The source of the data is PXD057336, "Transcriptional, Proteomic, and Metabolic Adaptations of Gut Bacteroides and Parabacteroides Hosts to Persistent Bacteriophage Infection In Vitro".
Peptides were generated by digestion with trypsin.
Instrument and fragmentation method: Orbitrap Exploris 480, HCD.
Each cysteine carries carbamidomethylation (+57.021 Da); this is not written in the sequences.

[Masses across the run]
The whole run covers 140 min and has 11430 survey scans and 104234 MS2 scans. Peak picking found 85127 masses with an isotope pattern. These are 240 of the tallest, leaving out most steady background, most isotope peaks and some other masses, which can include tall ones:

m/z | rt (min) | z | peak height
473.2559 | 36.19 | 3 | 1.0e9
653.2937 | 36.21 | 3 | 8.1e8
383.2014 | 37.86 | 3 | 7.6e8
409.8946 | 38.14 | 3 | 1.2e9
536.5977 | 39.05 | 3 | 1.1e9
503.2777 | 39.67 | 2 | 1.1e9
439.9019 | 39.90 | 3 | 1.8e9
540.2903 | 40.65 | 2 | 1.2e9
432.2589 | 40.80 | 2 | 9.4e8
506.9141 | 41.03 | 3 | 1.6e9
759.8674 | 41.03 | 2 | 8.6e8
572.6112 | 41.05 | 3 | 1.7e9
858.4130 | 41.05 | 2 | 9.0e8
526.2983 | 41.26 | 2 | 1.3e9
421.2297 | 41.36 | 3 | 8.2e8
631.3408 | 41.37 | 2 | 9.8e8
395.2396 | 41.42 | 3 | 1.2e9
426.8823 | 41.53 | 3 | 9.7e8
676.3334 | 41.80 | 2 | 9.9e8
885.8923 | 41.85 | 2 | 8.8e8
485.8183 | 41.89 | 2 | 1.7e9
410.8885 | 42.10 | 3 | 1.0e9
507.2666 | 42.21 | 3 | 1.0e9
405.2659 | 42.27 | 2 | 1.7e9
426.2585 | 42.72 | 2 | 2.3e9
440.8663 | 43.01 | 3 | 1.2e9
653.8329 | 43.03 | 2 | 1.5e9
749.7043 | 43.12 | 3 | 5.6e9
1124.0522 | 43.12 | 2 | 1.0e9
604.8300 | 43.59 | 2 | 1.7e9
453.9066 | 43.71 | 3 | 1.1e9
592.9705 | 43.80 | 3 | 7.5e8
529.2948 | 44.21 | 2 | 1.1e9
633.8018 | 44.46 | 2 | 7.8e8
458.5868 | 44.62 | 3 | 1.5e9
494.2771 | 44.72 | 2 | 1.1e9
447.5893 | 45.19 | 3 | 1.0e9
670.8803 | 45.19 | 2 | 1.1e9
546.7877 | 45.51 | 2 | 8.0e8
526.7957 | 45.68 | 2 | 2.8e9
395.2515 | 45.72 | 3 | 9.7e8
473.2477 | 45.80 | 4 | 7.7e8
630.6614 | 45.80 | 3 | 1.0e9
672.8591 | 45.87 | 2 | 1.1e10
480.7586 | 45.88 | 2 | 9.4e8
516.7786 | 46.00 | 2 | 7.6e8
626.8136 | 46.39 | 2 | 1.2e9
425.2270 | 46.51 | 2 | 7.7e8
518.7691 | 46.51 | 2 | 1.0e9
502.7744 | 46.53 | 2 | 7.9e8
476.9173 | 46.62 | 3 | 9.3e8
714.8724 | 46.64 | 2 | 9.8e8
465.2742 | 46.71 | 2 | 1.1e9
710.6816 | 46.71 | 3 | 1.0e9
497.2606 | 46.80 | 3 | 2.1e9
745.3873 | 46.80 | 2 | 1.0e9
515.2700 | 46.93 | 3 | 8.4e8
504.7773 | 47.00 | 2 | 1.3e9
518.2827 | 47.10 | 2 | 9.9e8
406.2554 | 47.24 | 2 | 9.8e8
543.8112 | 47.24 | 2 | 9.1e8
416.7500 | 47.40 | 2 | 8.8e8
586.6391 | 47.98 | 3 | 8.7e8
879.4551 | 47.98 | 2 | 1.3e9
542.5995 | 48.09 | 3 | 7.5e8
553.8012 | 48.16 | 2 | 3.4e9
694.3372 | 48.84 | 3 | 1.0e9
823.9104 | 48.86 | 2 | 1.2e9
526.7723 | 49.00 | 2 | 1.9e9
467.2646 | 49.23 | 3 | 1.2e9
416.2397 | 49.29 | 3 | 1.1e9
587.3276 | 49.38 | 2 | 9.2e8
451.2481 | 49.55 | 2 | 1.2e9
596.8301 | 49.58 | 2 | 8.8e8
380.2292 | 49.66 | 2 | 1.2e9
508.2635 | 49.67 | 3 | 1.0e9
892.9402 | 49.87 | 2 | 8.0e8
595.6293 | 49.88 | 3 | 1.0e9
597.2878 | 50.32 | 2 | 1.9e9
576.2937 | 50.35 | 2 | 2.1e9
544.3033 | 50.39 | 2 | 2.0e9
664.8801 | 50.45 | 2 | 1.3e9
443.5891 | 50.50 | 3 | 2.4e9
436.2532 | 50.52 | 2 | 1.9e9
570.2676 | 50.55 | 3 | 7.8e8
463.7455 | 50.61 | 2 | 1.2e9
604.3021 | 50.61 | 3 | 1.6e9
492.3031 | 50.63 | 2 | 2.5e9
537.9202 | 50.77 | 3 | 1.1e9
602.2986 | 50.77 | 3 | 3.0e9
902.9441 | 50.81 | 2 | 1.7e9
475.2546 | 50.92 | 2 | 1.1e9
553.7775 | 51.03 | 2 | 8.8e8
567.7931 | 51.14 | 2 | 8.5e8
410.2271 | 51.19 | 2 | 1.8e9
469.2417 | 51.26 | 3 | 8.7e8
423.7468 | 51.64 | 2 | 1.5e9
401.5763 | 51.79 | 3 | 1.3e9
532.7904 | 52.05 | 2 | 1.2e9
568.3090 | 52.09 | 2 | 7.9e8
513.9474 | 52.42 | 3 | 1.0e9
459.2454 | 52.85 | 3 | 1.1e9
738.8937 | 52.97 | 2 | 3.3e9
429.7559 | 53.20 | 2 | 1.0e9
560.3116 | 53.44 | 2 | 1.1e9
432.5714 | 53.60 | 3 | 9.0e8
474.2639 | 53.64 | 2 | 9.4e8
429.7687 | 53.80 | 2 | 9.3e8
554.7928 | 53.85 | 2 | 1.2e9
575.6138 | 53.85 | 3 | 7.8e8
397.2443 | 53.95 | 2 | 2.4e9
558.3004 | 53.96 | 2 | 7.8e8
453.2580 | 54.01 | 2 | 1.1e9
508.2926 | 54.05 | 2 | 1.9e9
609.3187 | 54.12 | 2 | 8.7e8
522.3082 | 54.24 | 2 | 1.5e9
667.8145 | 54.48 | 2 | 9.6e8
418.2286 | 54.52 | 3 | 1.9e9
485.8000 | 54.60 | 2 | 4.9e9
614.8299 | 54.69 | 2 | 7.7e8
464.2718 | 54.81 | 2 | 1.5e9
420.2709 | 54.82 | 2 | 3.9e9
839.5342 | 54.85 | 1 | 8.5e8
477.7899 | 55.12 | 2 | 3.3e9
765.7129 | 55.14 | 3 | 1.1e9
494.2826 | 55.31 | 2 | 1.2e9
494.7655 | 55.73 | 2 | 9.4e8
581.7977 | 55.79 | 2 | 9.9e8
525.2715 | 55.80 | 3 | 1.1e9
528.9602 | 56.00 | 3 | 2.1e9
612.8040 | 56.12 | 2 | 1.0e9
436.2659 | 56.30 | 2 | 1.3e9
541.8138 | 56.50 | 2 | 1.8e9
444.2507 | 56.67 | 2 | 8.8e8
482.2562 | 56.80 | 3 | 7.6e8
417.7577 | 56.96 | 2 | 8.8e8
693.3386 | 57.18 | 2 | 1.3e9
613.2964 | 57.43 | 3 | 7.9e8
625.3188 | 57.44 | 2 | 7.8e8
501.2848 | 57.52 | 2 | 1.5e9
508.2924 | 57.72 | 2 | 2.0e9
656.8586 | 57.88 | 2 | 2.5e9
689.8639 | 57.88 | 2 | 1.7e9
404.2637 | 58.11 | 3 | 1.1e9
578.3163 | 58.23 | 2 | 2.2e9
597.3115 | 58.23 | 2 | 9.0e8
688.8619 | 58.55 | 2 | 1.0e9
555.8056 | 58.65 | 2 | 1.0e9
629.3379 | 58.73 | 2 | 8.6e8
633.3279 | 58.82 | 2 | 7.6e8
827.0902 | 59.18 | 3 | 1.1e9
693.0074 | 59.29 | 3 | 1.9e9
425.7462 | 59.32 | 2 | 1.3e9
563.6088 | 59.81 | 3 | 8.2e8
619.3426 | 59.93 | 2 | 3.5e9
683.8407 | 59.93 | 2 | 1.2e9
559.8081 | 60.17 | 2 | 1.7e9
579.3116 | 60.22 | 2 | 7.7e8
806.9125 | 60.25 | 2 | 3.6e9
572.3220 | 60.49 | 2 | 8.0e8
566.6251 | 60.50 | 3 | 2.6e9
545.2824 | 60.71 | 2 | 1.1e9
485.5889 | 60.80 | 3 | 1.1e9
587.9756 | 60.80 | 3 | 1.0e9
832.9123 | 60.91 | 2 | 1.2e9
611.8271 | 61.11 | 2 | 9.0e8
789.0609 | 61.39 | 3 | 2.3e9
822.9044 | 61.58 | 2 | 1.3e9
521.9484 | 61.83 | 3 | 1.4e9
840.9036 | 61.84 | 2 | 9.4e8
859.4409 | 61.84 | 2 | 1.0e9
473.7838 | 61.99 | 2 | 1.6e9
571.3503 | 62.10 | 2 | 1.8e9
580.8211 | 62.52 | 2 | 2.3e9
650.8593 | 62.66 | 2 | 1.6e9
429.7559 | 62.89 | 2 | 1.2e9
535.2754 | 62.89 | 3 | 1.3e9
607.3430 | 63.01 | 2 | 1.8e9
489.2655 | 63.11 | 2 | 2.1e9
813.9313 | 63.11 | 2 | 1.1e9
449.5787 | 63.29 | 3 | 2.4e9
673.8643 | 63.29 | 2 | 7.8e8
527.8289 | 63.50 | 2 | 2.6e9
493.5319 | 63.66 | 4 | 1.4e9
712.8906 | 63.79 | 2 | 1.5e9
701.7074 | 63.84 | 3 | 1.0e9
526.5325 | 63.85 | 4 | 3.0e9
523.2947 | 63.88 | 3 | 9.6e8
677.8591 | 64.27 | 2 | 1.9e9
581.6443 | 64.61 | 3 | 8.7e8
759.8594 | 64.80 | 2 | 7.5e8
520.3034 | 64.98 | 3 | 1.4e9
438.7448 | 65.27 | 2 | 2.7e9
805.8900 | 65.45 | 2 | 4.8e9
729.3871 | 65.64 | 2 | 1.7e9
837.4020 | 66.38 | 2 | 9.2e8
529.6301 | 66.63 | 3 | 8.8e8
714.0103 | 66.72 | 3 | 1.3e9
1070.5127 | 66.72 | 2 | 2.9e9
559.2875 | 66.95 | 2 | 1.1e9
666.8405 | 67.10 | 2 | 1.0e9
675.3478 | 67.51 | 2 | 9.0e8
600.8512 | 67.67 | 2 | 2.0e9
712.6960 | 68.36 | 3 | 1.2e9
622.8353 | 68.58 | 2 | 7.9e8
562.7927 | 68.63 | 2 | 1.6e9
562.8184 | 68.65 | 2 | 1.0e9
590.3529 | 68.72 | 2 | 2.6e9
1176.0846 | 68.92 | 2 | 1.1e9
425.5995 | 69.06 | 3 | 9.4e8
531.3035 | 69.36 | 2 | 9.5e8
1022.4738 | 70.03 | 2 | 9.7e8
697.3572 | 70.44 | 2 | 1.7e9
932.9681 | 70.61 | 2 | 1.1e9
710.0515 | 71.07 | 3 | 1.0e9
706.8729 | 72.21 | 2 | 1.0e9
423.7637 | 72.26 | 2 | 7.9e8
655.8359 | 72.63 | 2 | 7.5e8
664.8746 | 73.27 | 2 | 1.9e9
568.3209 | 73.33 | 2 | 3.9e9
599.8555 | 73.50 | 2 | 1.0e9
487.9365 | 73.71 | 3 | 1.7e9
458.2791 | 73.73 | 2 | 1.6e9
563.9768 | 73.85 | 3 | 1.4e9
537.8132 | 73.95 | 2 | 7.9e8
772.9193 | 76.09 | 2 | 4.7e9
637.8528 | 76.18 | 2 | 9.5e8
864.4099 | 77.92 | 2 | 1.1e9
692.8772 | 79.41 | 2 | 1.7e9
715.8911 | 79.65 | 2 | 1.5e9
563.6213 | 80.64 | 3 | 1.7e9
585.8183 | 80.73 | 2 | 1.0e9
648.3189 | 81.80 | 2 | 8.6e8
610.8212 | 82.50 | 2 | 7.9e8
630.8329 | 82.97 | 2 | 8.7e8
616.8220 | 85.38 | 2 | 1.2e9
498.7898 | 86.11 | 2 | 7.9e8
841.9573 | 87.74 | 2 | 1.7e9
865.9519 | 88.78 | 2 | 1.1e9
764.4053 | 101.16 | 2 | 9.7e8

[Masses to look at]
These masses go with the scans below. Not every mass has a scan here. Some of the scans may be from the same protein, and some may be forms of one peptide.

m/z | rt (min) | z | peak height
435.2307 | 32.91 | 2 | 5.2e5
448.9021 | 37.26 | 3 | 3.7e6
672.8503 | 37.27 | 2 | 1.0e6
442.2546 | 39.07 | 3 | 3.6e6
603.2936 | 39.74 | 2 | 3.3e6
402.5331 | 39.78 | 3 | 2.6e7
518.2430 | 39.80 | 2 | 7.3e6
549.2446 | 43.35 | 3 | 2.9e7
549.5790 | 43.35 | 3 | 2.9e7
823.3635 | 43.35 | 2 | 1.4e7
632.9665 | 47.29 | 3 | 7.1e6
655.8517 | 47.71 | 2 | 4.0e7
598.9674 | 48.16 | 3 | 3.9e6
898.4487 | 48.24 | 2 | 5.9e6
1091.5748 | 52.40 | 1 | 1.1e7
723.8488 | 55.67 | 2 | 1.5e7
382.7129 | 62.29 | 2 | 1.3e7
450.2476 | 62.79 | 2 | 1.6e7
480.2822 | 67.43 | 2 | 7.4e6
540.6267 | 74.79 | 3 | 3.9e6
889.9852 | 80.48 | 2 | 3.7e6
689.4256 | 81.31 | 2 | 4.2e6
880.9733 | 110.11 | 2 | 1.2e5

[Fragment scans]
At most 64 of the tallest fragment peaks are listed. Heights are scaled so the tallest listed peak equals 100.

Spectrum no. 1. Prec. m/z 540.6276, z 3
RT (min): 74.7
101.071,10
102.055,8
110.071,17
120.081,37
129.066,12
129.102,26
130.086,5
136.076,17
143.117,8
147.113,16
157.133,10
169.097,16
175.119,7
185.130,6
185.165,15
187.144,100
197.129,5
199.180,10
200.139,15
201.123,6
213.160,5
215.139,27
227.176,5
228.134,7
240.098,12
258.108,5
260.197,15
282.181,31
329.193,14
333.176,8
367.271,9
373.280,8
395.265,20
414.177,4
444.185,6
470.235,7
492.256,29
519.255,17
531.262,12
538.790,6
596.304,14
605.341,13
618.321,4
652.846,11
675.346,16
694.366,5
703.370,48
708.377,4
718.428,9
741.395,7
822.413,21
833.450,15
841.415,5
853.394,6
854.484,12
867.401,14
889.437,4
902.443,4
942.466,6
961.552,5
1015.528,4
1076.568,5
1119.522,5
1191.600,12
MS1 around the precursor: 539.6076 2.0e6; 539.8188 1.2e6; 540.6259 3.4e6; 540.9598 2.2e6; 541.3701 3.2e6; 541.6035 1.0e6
Identified fragments: 175.119 -> y1 +R; 329.193 -> y3 +GP; 492.256 -> y4 +Y; 605.341 -> y5 +L; 718.428 -> y6 +L; 833.450 -> y7 +D; 961.552 -> y8 +K; 1076.568 -> y9 +D; 538.790 -> y9 2+; 1191.600 -> y10 +D; 596.304 -> y10 2+; 652.846 -> y11 2+ +L; 703.370 -> y12 2+ +T; 215.139 -> b2 +TL; 902.443 -> b8; 1015.528 -> b9 +L; 694.366 -> y12-H2O 2+; 197.129 -> b2-H2O; 187.144 -> a2; 199.180 -> internal LL-CO; 227.176 -> internal LL; 136.076 -> immonium Y
Suggested sequence: TLTLDDKDLLYGPR (confidence 99%)

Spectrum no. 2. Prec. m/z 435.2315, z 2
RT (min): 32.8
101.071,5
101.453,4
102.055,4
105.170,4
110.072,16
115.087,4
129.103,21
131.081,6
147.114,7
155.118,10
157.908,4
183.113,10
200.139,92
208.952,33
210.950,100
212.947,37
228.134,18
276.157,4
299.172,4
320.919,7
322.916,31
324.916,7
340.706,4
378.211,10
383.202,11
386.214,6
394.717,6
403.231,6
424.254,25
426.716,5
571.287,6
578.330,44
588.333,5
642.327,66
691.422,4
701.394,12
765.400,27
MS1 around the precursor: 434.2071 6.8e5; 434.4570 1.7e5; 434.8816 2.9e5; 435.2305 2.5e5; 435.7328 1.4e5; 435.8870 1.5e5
Identified fragments: 147.114 -> y1 +K; 571.287 -> y4 +NYF; 642.327 -> y5 +A; 228.134 -> b2 +LN; 299.172 -> b3 +A; 129.103 -> y1-H2O; 200.139 -> a2; 426.716 -> prec-NH3 2+
Suggested sequence: LNANYFK (confidence 15%); alternatively INANYFK (confidence 15%)

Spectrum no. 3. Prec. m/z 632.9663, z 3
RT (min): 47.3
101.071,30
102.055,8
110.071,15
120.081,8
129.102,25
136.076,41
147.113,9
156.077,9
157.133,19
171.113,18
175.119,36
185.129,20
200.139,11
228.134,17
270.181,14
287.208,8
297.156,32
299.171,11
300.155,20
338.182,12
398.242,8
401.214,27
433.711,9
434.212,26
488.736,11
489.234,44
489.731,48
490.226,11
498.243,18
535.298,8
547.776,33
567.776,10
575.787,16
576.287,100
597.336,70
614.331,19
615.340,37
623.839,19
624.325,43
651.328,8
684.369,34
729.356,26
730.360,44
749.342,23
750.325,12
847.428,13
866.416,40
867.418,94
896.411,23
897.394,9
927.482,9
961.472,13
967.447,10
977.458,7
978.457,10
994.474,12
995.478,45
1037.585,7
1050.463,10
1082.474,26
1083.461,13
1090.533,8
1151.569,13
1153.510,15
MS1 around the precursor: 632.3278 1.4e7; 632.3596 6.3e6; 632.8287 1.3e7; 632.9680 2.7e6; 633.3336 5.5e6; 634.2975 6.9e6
Identified fragments: nothing assigned
Suggested sequence: unassigned
Several fragments fit a peptide of similar m/z: IGVQHDYIYR (2+, m/z 632.33): 171.113 -> b2; 175.119 -> y1; 270.181 -> b3; 338.182 -> y2; 398.242 -> b4; 535.298 -> b5; 614.331 -> y4; 729.356 -> y5; 866.416 -> y6; 994.474 -> y7

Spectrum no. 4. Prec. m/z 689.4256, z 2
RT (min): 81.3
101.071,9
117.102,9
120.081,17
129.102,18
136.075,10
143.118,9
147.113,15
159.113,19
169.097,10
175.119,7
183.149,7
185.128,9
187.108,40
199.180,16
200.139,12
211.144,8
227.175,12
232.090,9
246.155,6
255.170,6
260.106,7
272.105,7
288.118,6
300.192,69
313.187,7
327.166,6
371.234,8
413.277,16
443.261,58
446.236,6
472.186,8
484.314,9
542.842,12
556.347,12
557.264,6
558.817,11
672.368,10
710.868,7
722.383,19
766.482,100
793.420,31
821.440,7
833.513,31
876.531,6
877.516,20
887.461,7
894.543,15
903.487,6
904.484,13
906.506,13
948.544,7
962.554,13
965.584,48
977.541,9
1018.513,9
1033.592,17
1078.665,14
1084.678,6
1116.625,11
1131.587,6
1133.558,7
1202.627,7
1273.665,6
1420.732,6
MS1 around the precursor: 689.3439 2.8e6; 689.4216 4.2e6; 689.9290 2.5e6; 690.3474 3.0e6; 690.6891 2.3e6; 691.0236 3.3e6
Identified fragments: 147.113 -> y1 +K; 443.261 -> y5; 556.347 -> y6 +L; 766.482 -> y8 +PI; 894.543 -> y9 +Q; 965.584 -> y10 +A; 1078.665 -> y11 +I; 187.108 -> b2 +SV; 300.192 -> b3 +L; 413.277 -> b4 +I; 484.314 -> b5 +A; 129.102 -> y1-H2O; 200.139 -> y2-H2O; 877.516 -> y9-NH3; 948.544 -> y10-NH3; 169.097 -> b2-H2O; 159.113 -> a2; 183.149 -> internal PI-CO; 185.128 -> internal IA; 199.180 -> internal LI-CO; 211.144 -> internal PI; 227.175 -> internal LI; 313.187 -> internal IAQ; 101.071 -> immonium Q
Suggested sequence: SVLIAQPILPGAAK (confidence 99%)
Likely also present: VCTDAVFAAIDLEKEEGAK (3+, m/z 689.34): 260.106 -> b2; 1018.513 -> y9; 1131.587 -> y10; 1202.627 -> y11; 1273.665 -> y12; 1420.732 -> y13

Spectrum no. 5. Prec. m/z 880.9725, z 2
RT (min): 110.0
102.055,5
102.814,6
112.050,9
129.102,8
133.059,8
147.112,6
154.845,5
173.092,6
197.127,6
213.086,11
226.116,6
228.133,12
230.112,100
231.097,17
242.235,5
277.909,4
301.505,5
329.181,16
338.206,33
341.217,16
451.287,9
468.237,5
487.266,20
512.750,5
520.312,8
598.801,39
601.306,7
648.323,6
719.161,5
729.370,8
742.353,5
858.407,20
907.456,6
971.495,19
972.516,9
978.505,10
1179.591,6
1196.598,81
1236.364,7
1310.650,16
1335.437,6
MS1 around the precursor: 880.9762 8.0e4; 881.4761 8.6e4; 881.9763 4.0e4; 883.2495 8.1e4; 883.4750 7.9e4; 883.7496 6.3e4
Identified fragments: 147.112 -> y1 +K; 487.266 -> y4 +PGW; 601.306 -> y5 +N; 729.370 -> y6 +Q; 858.407 -> y7 +E; 971.495 -> y8 +L; 1196.598 -> y10 +PQ; 598.801 -> y10 2+; 1310.650 -> y11 +N; 338.206 -> b3 +[Gln->pyro-Glu]-QIL; 451.287 -> b4 +L; 129.102 -> y1-H2O; 1179.591 -> y10-NH3; 197.127 -> a2; 226.116 -> internal PQ; 228.133 -> internal LN; 341.217 -> internal LLN; 102.055 -> immonium E
Suggested sequence: [Gln->pyro-Glu]-QILLNPQLEQNPGWK (confidence 99%)

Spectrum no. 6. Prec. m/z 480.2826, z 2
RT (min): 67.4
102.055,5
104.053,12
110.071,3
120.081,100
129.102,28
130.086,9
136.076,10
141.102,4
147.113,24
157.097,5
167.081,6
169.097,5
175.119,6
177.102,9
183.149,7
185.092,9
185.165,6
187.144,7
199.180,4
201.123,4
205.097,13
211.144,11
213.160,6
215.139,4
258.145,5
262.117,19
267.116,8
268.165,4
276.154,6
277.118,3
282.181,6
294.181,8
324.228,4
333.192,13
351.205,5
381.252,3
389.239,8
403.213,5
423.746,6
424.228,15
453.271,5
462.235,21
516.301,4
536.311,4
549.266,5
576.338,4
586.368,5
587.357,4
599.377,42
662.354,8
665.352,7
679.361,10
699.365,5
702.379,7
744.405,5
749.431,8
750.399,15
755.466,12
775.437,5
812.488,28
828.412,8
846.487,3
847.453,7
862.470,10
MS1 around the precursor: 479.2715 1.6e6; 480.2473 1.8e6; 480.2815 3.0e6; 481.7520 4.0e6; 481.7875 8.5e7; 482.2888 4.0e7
Identified fragments: 147.113 -> y1 +K; 276.154 -> y2 +E; 389.239 -> y3 +I; 599.377 -> y5 +PL; 755.466 -> y7 +GV; 812.488 -> y8 +G; 205.097 -> b2 +FG; 262.117 -> b3 +G; 129.102 -> y1-H2O; 130.086 -> y1-NH3; 258.145 -> y2-H2O; 177.102 -> a2; 157.097 -> internal GV; 183.149 -> internal PL-CO; 211.144 -> internal PL; 324.228 -> internal PLI; 453.271 -> internal PLIE; 102.055 -> immonium E; 120.081 -> immonium F
Suggested sequence: FGGVPLIEK (confidence 95%)

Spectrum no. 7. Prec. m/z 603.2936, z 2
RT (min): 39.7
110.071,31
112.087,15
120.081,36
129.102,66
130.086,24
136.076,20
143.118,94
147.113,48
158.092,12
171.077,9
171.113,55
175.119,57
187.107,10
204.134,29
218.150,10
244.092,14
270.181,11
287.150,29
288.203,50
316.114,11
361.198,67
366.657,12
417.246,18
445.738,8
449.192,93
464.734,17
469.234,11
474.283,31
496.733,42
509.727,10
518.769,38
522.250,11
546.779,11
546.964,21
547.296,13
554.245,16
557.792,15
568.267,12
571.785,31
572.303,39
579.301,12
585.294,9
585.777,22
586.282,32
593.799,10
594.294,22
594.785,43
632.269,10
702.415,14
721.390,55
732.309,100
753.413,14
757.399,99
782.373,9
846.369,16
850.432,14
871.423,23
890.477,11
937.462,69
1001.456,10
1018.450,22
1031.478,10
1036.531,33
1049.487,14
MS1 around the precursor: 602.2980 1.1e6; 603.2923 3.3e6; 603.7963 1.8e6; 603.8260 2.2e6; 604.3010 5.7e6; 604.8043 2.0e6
Identified fragments: 175.119 -> y1 +R; 449.192 -> y3 +NC; 732.309 -> y6 +PAD; 366.657 -> y6 2+; 171.113 -> b2 +GI; 474.283 -> b4 +FR; 757.399 -> b7 +PAD; 1031.478 -> b9 +NC; 158.092 -> y1-NH3; 1018.450 -> y8-NH3; 509.727 -> y8-NH3 2+; 143.118 -> a2; 594.294 -> prec-H2O 2+; 594.785 -> prec-NH3 2+; 112.087 -> immonium R-NH3; 120.081 -> immonium F
Suggested sequence: GIFRPADNCR (confidence 90%)
Likely also present: GIVSEPDKAYK (2+, m/z 603.82): 147.113 -> y1; 270.181 -> b3; 721.390 -> y6; 850.432 -> y7; 937.462 -> y8; 1036.531 -> y9

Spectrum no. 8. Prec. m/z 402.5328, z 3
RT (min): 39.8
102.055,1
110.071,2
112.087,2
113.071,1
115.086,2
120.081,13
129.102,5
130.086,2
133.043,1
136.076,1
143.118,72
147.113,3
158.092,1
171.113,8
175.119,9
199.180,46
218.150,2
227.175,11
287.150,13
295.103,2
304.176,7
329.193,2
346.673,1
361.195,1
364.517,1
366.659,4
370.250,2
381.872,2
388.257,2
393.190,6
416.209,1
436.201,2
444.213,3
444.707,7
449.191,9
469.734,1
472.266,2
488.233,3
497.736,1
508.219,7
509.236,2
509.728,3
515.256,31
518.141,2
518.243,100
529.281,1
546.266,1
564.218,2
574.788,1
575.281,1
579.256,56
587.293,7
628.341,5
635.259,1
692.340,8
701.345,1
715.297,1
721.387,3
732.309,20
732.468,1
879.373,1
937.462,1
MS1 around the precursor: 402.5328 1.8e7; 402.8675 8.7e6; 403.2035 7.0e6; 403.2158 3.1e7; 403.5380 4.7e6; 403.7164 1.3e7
The same neutral mass as scan 7, in a different charge state and at about the same time. Recurring here: scan 7's b2, y1, y3, y6 and y6 2+.
Identified fragments: 175.119 -> y1 +R; 449.191 -> y3 +NC; 564.218 -> y4 +D; 635.259 -> y5 +A; 732.309 -> y6 +P; 366.659 -> y6 2+; 444.707 -> y7 2+ +R; 518.243 -> y8 2+ +F; 574.788 -> y9 2+ +I; 171.113 -> b2 +GI; 158.092 -> y1-NH3; 509.236 -> y8-H2O 2+; 509.728 -> y8-NH3 2+; 143.118 -> a2; 304.176 -> internal FR; 472.266 -> internal FRPA; 112.087 -> immonium R-NH3; 120.081 -> immonium F; 133.043 -> immonium C(cam)
Suggested sequence: GIFRPADNCR (confidence 99%)
Likely also present: LIADAM[Oxidation]R (2+, m/z 403.22): 227.175 -> b2; 393.190 -> y3; 508.219 -> y4; 579.256 -> y5; 692.340 -> y6

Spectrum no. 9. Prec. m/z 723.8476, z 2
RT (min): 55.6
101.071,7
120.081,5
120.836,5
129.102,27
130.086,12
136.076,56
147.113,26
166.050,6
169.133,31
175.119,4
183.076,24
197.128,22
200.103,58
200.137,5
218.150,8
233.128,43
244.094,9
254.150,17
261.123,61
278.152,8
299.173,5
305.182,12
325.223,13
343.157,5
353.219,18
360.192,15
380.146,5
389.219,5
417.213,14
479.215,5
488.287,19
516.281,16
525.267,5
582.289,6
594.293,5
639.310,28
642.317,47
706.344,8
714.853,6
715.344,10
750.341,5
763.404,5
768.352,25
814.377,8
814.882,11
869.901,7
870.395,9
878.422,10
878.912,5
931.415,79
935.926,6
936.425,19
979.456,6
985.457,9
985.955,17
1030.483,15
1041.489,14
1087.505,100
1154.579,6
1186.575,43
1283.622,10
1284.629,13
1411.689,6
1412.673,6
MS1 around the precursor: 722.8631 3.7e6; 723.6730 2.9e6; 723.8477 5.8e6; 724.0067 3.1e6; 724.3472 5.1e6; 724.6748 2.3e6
Identified fragments: 147.113 -> y1 +K; 218.150 -> y2 +A; 305.182 -> y3 +S; 525.267 -> y5 +GY; 582.289 -> y6 +G; 639.310 -> y7 +G; 768.352 -> y8 +E; 931.415 -> y9 +Y; 1030.483 -> y10 +V; 1087.505 -> y11 +G; 1186.575 -> y12 +V; 1283.622 -> y13 +P; 642.317 -> y13 2+; 261.123 -> b2 +YP; 360.192 -> b3 +V; 417.213 -> b4 +G; 516.281 -> b5 +V; 979.456 -> b10; 129.102 -> y1-H2O; 130.086 -> y1-NH3; 750.341 -> y8-H2O; 233.128 -> a2; 389.219 -> a4; 488.287 -> a5; 169.133 -> internal PV-CO; 197.128 -> internal PV; 244.094 -> internal EGG; 254.150 -> internal PVG; 353.219 -> internal PVGV; 136.076 -> immonium Y; 1284.629 -> y13 13C
Suggested sequence: YPVGVYEGGGYSAK (confidence 99%)
Likely also present: AQVDQSEGAEIYDKEEVMK (3+, m/z 723.67): 200.103 -> b2; 278.152 -> y2; 299.173 -> b3; 763.404 -> y6; 1041.489 -> y8; 1154.579 -> y9

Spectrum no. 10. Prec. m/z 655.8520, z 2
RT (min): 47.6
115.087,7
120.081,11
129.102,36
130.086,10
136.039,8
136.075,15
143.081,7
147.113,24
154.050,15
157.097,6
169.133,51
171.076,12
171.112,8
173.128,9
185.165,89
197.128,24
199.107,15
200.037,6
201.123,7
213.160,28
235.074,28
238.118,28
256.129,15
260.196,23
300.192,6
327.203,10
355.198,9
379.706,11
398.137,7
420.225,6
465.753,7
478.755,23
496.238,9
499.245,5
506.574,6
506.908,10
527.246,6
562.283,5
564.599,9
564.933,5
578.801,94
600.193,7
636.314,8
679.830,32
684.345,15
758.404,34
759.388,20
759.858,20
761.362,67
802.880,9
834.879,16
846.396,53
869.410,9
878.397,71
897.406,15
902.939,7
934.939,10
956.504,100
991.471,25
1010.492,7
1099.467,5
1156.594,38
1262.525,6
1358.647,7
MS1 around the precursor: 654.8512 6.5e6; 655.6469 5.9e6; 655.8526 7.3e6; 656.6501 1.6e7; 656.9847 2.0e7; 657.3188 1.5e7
Identified fragments: 147.113 -> y1 +K; 562.283 -> y5; 758.404 -> y7 +PV; 379.706 -> y7 2+; 956.504 -> y9 +PT; 478.755 -> y9 2+; 256.129 -> b3 +GTP; 355.198 -> b4 +V; 129.102 -> y1-H2O; 130.086 -> y1-NH3; 201.123 -> y2-NH3; 238.118 -> b3-H2O; 327.203 -> a4
Suggested sequence: GTPVPTPVSEQAK (confidence 90%)

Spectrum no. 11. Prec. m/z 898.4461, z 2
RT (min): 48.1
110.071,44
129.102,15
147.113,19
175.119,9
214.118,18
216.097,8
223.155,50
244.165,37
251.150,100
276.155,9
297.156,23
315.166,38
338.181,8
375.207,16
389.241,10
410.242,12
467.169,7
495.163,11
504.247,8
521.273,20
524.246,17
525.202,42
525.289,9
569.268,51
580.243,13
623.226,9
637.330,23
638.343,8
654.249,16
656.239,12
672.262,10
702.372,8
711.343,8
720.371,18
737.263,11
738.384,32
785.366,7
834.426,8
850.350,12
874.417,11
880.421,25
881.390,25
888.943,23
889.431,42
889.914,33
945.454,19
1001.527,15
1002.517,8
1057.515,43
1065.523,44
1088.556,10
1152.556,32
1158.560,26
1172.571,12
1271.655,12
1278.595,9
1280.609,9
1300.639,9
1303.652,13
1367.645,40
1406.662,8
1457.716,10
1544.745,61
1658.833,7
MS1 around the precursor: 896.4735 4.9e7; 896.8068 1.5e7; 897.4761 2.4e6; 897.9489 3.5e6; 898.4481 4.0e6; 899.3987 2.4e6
Identified fragments: 147.113 -> y1 +K; 276.155 -> y2 +E; 389.241 -> y3 +L; 702.372 -> y6 +NAQ; 1057.515 -> y9 +PEE; 1158.560 -> y10 +T; 1271.655 -> y11 +I; 1457.716 -> y13 +GE; 1544.745 -> y14 +S; 251.150 -> b2 +HL; 338.181 -> b3 +S; 524.246 -> b5 +GE; 637.330 -> b6 +I; 738.384 -> b7 +T; 1278.595 -> b12; 1406.662 -> b13 +Q; 129.102 -> y1-H2O; 720.371 -> b7-H2O; 223.155 -> a2; 888.943 -> prec-H2O 2+; 889.431 -> prec-NH3 2+; 110.071 -> immonium H
Suggested sequence: HLSGEITPEENAQLEK picked at isotope +1 (confidence 99%)

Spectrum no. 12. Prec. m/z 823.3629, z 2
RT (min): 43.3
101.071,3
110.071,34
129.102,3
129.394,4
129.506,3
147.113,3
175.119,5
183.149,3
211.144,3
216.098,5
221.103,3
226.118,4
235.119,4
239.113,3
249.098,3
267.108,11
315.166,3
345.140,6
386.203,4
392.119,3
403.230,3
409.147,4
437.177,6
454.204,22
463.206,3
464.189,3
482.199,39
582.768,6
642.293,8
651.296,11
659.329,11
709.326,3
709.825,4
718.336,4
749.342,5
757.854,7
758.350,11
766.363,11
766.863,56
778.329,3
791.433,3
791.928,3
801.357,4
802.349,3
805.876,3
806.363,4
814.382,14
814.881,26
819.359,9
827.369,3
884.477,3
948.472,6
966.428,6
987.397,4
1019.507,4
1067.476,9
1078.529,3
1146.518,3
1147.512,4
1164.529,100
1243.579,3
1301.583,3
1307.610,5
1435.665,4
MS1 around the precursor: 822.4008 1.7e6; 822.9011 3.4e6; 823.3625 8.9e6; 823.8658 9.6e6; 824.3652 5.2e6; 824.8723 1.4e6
Identified fragments: 175.119 -> y1 +R; 463.206 -> y3 +CQ; 659.329 -> y5 +PV; 819.359 -> y6 +C; 966.428 -> y7 +F; 1067.476 -> y8 +T; 1164.529 -> y9 +P; 582.768 -> y9 2+; 1301.583 -> y10 +H; 651.296 -> y10 2+; 216.098 -> b2 +TN; 345.140 -> b3 +E; 482.199 -> b4 +H; 827.369 -> b7 +PTF; 987.397 -> b8 +C; 1146.518 -> y9-H2O; 464.189 -> b4-H2O; 454.204 -> a4; 235.119 -> internal HP; 239.113 -> internal EH-CO; 249.098 -> internal EH-H2O; 267.108 -> internal EH; 101.071 -> immonium Q; 110.071 -> immonium H; 1147.512 -> y9-H2O 13C
Suggested sequence: TNEHPTFCPVCQR (confidence 99%)

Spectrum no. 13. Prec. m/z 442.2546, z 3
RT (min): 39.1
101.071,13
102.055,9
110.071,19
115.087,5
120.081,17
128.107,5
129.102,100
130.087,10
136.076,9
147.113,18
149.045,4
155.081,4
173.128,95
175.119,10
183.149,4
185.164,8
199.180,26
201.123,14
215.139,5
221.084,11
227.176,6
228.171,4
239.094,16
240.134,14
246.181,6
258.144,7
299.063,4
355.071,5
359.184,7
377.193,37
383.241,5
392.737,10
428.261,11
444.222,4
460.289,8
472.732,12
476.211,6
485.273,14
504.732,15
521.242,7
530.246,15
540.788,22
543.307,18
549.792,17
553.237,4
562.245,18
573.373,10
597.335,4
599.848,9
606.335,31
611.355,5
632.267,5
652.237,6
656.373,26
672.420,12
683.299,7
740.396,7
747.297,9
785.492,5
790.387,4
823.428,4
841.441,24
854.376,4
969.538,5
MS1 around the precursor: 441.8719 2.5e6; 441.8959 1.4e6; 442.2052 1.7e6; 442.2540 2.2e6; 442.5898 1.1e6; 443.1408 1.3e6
Identified fragments: 147.113 -> y1 +K; 246.181 -> y2 +V; 383.241 -> y3 +H; 611.355 -> y5 +EV; 740.396 -> y6 +E; 841.441 -> y7 +T; 969.538 -> y8 +K; 485.273 -> y8 2+; 549.792 -> y9 2+ +E; 606.335 -> y10 2+ +L; 227.176 -> b2 +LL; 129.102 -> y1-H2O; 130.087 -> y1-NH3; 228.171 -> y2-H2O; 823.428 -> y7-H2O; 540.788 -> y9-H2O 2+; 597.335 -> y10-H2O 2+; 199.180 -> a2; 102.055 -> immonium E; 110.071 -> immonium H
Suggested sequence: LLEKTEEVHVK (confidence 99%)

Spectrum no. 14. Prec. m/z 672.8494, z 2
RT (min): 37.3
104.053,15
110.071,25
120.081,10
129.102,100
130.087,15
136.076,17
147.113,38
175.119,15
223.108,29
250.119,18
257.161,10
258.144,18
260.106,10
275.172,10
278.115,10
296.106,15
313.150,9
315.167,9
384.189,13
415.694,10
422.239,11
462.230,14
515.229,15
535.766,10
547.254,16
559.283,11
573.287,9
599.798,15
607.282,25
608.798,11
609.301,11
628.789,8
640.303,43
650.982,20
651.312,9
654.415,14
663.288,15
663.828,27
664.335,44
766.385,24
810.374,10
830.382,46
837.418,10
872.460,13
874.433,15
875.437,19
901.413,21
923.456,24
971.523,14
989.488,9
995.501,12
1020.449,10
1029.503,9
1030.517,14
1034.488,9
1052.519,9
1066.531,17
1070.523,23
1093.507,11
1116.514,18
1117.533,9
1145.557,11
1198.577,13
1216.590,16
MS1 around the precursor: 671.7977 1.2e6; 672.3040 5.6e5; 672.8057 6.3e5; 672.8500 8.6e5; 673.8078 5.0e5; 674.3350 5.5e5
Identified fragments: 147.113 -> y1 +K; 275.172 -> y2 +Q; 422.239 -> y3 +F; 872.460 -> y7; 1030.517 -> y9 +SA; 1145.557 -> y10 +D; 573.287 -> y10 2+; 1216.590 -> y11 +A; 608.798 -> y11 2+; 315.167 -> b3 +KAD; 810.374 -> b8; 923.456 -> b9 +L; 462.230 -> b9 2+; 1070.523 -> b10 +F; 535.766 -> b10 2+; 1198.577 -> b11 +Q; 599.798 -> b11 2+; 129.102 -> y1-H2O; 130.087 -> y1-NH3; 257.161 -> y2-H2O; 258.144 -> y2-NH3; 384.189 -> b4-H2O; 1052.519 -> b10-H2O; 664.335 -> prec-NH3 2+; 110.071 -> immonium H; 120.081 -> immonium F; 609.301 -> y11 2+ 13C
Suggested sequence: KADSAHEALFQK (confidence 99%)

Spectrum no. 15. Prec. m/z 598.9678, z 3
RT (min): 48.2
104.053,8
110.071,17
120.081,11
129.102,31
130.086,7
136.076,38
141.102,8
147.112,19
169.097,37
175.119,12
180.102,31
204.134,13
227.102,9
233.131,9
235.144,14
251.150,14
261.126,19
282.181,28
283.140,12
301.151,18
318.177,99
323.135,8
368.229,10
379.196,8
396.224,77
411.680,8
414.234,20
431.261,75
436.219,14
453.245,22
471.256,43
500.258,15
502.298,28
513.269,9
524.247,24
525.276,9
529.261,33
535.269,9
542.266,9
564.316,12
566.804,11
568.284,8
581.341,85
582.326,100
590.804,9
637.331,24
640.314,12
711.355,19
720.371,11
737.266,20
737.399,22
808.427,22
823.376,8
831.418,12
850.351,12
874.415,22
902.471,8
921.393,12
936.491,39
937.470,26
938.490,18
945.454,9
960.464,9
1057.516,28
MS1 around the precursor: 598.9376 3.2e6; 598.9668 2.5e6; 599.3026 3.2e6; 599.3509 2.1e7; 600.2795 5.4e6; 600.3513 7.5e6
Identified fragments: 147.112 -> y1 +K; 831.418 -> y7; 960.464 -> y8 +E; 1057.516 -> y9 +P; 529.261 -> y9 2+; 251.150 -> b2 +HL; 524.247 -> b5 +SGE; 637.331 -> b6 +I; 129.102 -> y1-H2O; 130.086 -> y1-NH3; 720.371 -> b7-H2O; 110.071 -> immonium H
Suggested sequence: HLSGEITPEENAQLEK (confidence 90%)

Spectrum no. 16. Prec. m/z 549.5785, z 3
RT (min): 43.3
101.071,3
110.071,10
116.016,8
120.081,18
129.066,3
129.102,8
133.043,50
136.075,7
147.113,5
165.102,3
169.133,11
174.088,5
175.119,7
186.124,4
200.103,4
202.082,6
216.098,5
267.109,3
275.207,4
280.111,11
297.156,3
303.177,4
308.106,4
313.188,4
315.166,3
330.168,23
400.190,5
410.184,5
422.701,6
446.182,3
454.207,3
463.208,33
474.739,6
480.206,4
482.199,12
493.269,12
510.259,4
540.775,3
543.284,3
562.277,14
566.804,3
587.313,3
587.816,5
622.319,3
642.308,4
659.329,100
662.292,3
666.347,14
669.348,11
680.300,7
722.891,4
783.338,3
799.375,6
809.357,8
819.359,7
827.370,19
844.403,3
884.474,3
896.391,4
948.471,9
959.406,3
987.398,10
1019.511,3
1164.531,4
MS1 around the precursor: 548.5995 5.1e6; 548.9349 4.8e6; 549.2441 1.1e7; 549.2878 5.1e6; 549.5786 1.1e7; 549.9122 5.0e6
Identified fragments: 175.119 -> y1 +R; 303.177 -> y2 +Q; 463.208 -> y3 +C; 562.277 -> y4 +V; 659.329 -> y5 +P; 330.168 -> y5 2+; 819.359 -> y6 +C; 410.184 -> y6 2+; 1164.531 -> y9 +PTF; 216.098 -> b2 +TN; 482.199 -> b4 +EH; 680.300 -> b6 +PT; 827.370 -> b7 +F; 987.398 -> b8 +C; 446.182 -> y3-NH3; 642.308 -> y5-NH3; 662.292 -> b6-H2O; 809.357 -> b7-H2O; 454.207 -> a4; 799.375 -> a7; 959.406 -> a8; 267.109 -> internal EH; 280.111 -> internal FC-CO; 308.106 -> internal FC; 101.071 -> immonium Q; 110.071 -> immonium H; 120.081 -> immonium F; 133.043 -> immonium C(cam)
Suggested sequence: TNEHPTFCPVCQR picked at isotope +1 (confidence 99%)

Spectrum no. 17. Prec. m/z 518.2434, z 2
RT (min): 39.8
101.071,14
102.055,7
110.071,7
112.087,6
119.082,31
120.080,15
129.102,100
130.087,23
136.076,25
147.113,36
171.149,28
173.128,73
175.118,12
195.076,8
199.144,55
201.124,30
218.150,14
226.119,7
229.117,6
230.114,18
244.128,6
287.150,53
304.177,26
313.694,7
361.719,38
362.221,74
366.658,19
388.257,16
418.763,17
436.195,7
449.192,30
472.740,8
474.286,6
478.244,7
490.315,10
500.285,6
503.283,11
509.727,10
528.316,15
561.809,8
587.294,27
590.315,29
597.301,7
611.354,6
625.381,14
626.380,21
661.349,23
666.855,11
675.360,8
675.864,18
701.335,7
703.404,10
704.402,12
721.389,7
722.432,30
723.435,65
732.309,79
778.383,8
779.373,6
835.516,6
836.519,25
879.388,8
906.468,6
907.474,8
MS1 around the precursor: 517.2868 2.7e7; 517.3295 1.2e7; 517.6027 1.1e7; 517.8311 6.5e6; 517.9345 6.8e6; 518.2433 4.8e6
Compared with scan 7, this peptide measures about 170.10 Da lighter. The peaks in common include scan 7's y1, y3, y6 and y6 2+. Shifted by that mass: that scan's b4 to 304.177 (b2 here), b7 to 587.294 (b5 here).
Identified fragments: 175.118 -> y1 +R; 449.192 -> y3 +NC; 732.309 -> y6 +PAD; 366.658 -> y6 2+; 304.177 -> b2 +FR; 587.294 -> b5 +PAD; 701.335 -> b6 +N; 436.195 -> y7-NH3 2+; 287.150 -> b2-NH3; 509.727 -> prec-NH3 2+; 112.087 -> immonium R-NH3; 120.080 -> immonium F
Suggested sequence: FRPADNCR (confidence 85%)

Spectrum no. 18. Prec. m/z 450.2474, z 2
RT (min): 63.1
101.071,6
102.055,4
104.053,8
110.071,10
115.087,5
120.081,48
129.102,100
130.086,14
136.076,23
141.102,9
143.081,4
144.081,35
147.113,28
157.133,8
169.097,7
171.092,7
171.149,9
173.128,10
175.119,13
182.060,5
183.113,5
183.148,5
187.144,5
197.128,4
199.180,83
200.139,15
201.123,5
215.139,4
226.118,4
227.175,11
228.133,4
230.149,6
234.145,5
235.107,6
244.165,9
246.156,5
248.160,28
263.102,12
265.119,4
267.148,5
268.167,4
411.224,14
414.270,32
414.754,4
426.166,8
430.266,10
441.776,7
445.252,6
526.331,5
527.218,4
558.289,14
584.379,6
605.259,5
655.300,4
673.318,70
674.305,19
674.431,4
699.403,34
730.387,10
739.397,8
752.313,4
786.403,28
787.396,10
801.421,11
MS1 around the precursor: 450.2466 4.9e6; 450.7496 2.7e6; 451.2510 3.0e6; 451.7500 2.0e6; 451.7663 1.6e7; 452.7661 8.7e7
Identified fragments: 147.113 -> y1 +K; 248.160 -> y2 +T; 411.224 -> y3 +Y; 558.289 -> y4 +F; 673.318 -> y5 +D; 786.403 -> y6 +I; 227.175 -> b2 +LI; 129.102 -> y1-H2O; 130.086 -> y1-NH3; 230.149 -> y2-H2O; 199.180 -> a2; 235.107 -> internal DF-CO; 263.102 -> internal DF; 265.119 -> internal YT; 426.166 -> internal DFY; 120.081 -> immonium F; 136.076 -> immonium Y
Suggested sequence: LIDFYTK (confidence 99%)

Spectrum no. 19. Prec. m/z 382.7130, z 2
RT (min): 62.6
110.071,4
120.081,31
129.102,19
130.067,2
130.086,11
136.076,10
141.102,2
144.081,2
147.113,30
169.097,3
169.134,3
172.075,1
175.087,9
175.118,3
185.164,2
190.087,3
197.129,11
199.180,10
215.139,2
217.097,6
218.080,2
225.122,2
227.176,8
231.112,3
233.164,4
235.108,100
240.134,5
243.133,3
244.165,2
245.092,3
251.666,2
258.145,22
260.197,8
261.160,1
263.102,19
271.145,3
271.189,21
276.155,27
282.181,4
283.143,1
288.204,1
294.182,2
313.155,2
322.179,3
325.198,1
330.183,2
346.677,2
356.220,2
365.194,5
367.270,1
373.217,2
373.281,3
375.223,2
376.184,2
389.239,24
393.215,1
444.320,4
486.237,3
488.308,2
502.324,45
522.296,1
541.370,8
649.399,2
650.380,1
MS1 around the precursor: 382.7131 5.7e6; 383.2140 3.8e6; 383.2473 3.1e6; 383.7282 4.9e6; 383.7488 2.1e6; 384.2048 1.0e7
Identified fragments: nothing assigned
Suggested sequence: none found

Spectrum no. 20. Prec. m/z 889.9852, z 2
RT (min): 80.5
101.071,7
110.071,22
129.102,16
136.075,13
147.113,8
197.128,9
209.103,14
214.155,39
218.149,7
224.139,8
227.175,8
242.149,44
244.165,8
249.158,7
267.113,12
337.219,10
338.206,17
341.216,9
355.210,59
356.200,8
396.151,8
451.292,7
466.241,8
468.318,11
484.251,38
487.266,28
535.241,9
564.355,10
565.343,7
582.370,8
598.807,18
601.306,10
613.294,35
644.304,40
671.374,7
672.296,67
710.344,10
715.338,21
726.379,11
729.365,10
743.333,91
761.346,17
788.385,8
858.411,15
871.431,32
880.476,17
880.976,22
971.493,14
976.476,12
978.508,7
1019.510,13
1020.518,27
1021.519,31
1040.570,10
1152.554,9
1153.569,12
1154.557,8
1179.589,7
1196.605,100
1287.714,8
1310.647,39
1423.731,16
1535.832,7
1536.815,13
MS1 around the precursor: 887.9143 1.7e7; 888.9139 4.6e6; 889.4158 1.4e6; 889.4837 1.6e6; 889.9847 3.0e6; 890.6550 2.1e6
Identified fragments: 147.113 -> y1 +K; 487.266 -> y4 +PGW; 601.306 -> y5 +N; 729.365 -> y6 +Q; 858.411 -> y7 +E; 971.493 -> y8 +L; 1196.605 -> y10 +PQ; 598.807 -> y10 2+; 1310.647 -> y11 +N; 1423.731 -> y12 +L; 1536.815 -> y13 +L; 242.149 -> b2 +QI; 468.318 -> b4 +LL; 129.102 -> y1-H2O; 1179.589 -> y10-NH3; 224.139 -> b2-H2O; 337.219 -> b3-H2O; 338.206 -> b3-NH3; 451.292 -> b4-NH3; 564.355 -> b5-H2O; 101.071 -> a1; 214.155 -> a2; 880.476 -> prec-H2O 2+; 880.976 -> prec-NH3 2+; 341.216 -> internal LLN; 710.344 -> internal PQLEQN
Suggested sequence: QILLNPQLEQNPGWK picked at isotope +1 (confidence 99%)

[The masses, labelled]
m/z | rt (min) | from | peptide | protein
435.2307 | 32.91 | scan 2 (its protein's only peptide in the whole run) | LNANYFK (only a guess) | SusC/RagA family TonB-linked outer membrane protein (A0AB37M4S4), if the peptide is right (rests on one peptide)
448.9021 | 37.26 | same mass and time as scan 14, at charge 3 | KADSAHEALFQK | DUF4974 domain-containing protein (A0AB37MGJ2)
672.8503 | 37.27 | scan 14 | KADSAHEALFQK | DUF4974 domain-containing protein (A0AB37MGJ2)
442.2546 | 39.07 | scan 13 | LLEKTEEVHVK | DUF4974 domain-containing protein (A0AB37MGJ2)
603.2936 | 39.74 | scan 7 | GIFRPADNCR | IgA Peptidase M64 (A0A6N2R914)
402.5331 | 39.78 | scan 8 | GIFRPADNCR | IgA Peptidase M64 (A0A6N2R914)
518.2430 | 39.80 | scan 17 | FRPADNCR | IgA Peptidase M64 (A0A6N2R914)
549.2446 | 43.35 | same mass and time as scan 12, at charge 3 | TNEHPTFCPVCQR | IgA Peptidase M64 (A0A6N2R914)
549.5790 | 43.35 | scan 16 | TNEHPTFCPVCQR picked at isotope +1 | IgA Peptidase M64 (A0A6N2R914)
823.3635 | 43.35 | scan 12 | TNEHPTFCPVCQR | IgA Peptidase M64 (A0A6N2R914)
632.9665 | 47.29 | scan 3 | unknown | -
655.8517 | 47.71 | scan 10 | GTPVPTPVSEQAK | IgA Peptidase M64 (A0A6N2R914)
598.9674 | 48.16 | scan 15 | HLSGEITPEENAQLEK | DUF4974 domain-containing protein (A0AB37MGJ2)
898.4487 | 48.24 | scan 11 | HLSGEITPEENAQLEK picked at isotope +1 | DUF4974 domain-containing protein (A0AB37MGJ2)
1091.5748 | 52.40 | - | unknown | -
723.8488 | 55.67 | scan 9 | YPVGVYEGGGYSAK | IgA Peptidase M64 (A0A6N2R914)
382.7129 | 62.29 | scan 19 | unknown | -
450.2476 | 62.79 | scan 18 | LIDFYTK | IgA Peptidase M64 (A0A6N2R914)
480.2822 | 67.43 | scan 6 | FGGVPLIEK | RagB/SusD family nutrient uptake outer membrane protein (A0A414L0C4)
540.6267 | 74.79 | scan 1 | TLTLDDKDLLYGPR | RagB/SusD family nutrient uptake outer membrane protein (A0A414L0C4)
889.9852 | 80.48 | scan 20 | QILLNPQLEQNPGWK picked at isotope +1 | RagB/SusD family nutrient uptake outer membrane protein (A0A414L0C4)
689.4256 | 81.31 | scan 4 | SVLIAQPILPGAAK | DUF4974 domain-containing protein (A0AB37MGJ2)
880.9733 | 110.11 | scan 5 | [Gln->pyro-Glu]-QILLNPQLEQNPGWK | RagB/SusD family nutrient uptake outer membrane protein (A0A414L0C4)

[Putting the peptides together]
- Scans 1, 5, 6 and 20: 3 peptides of RagB/SusD family nutrient uptake outer membrane protein (DW712_21950, A0A414L0C4, Bacteroides intestinalis). These scans cover residues 142-164 and 558-572 of its 572 residues.
- Scans 4, 11, 13, 14 and 15: 4 peptides of DUF4974 domain-containing protein (DWZ32_04845, A0AB37MGJ2, Bacteroides intestinalis). These scans cover residues 15-30, 33-44, 116-129 and 370-380 of its 390 residues.
- Scans 7, 8, 9, 10, 12, 16, 17 and 18: 6 peptides of IgA Peptidase M64 (BILFYP9_00497, A0A6N2R914, Bacteroides intestinalis). These scans cover residues 363-399, 402-414 and 419-425 of its 425 residues.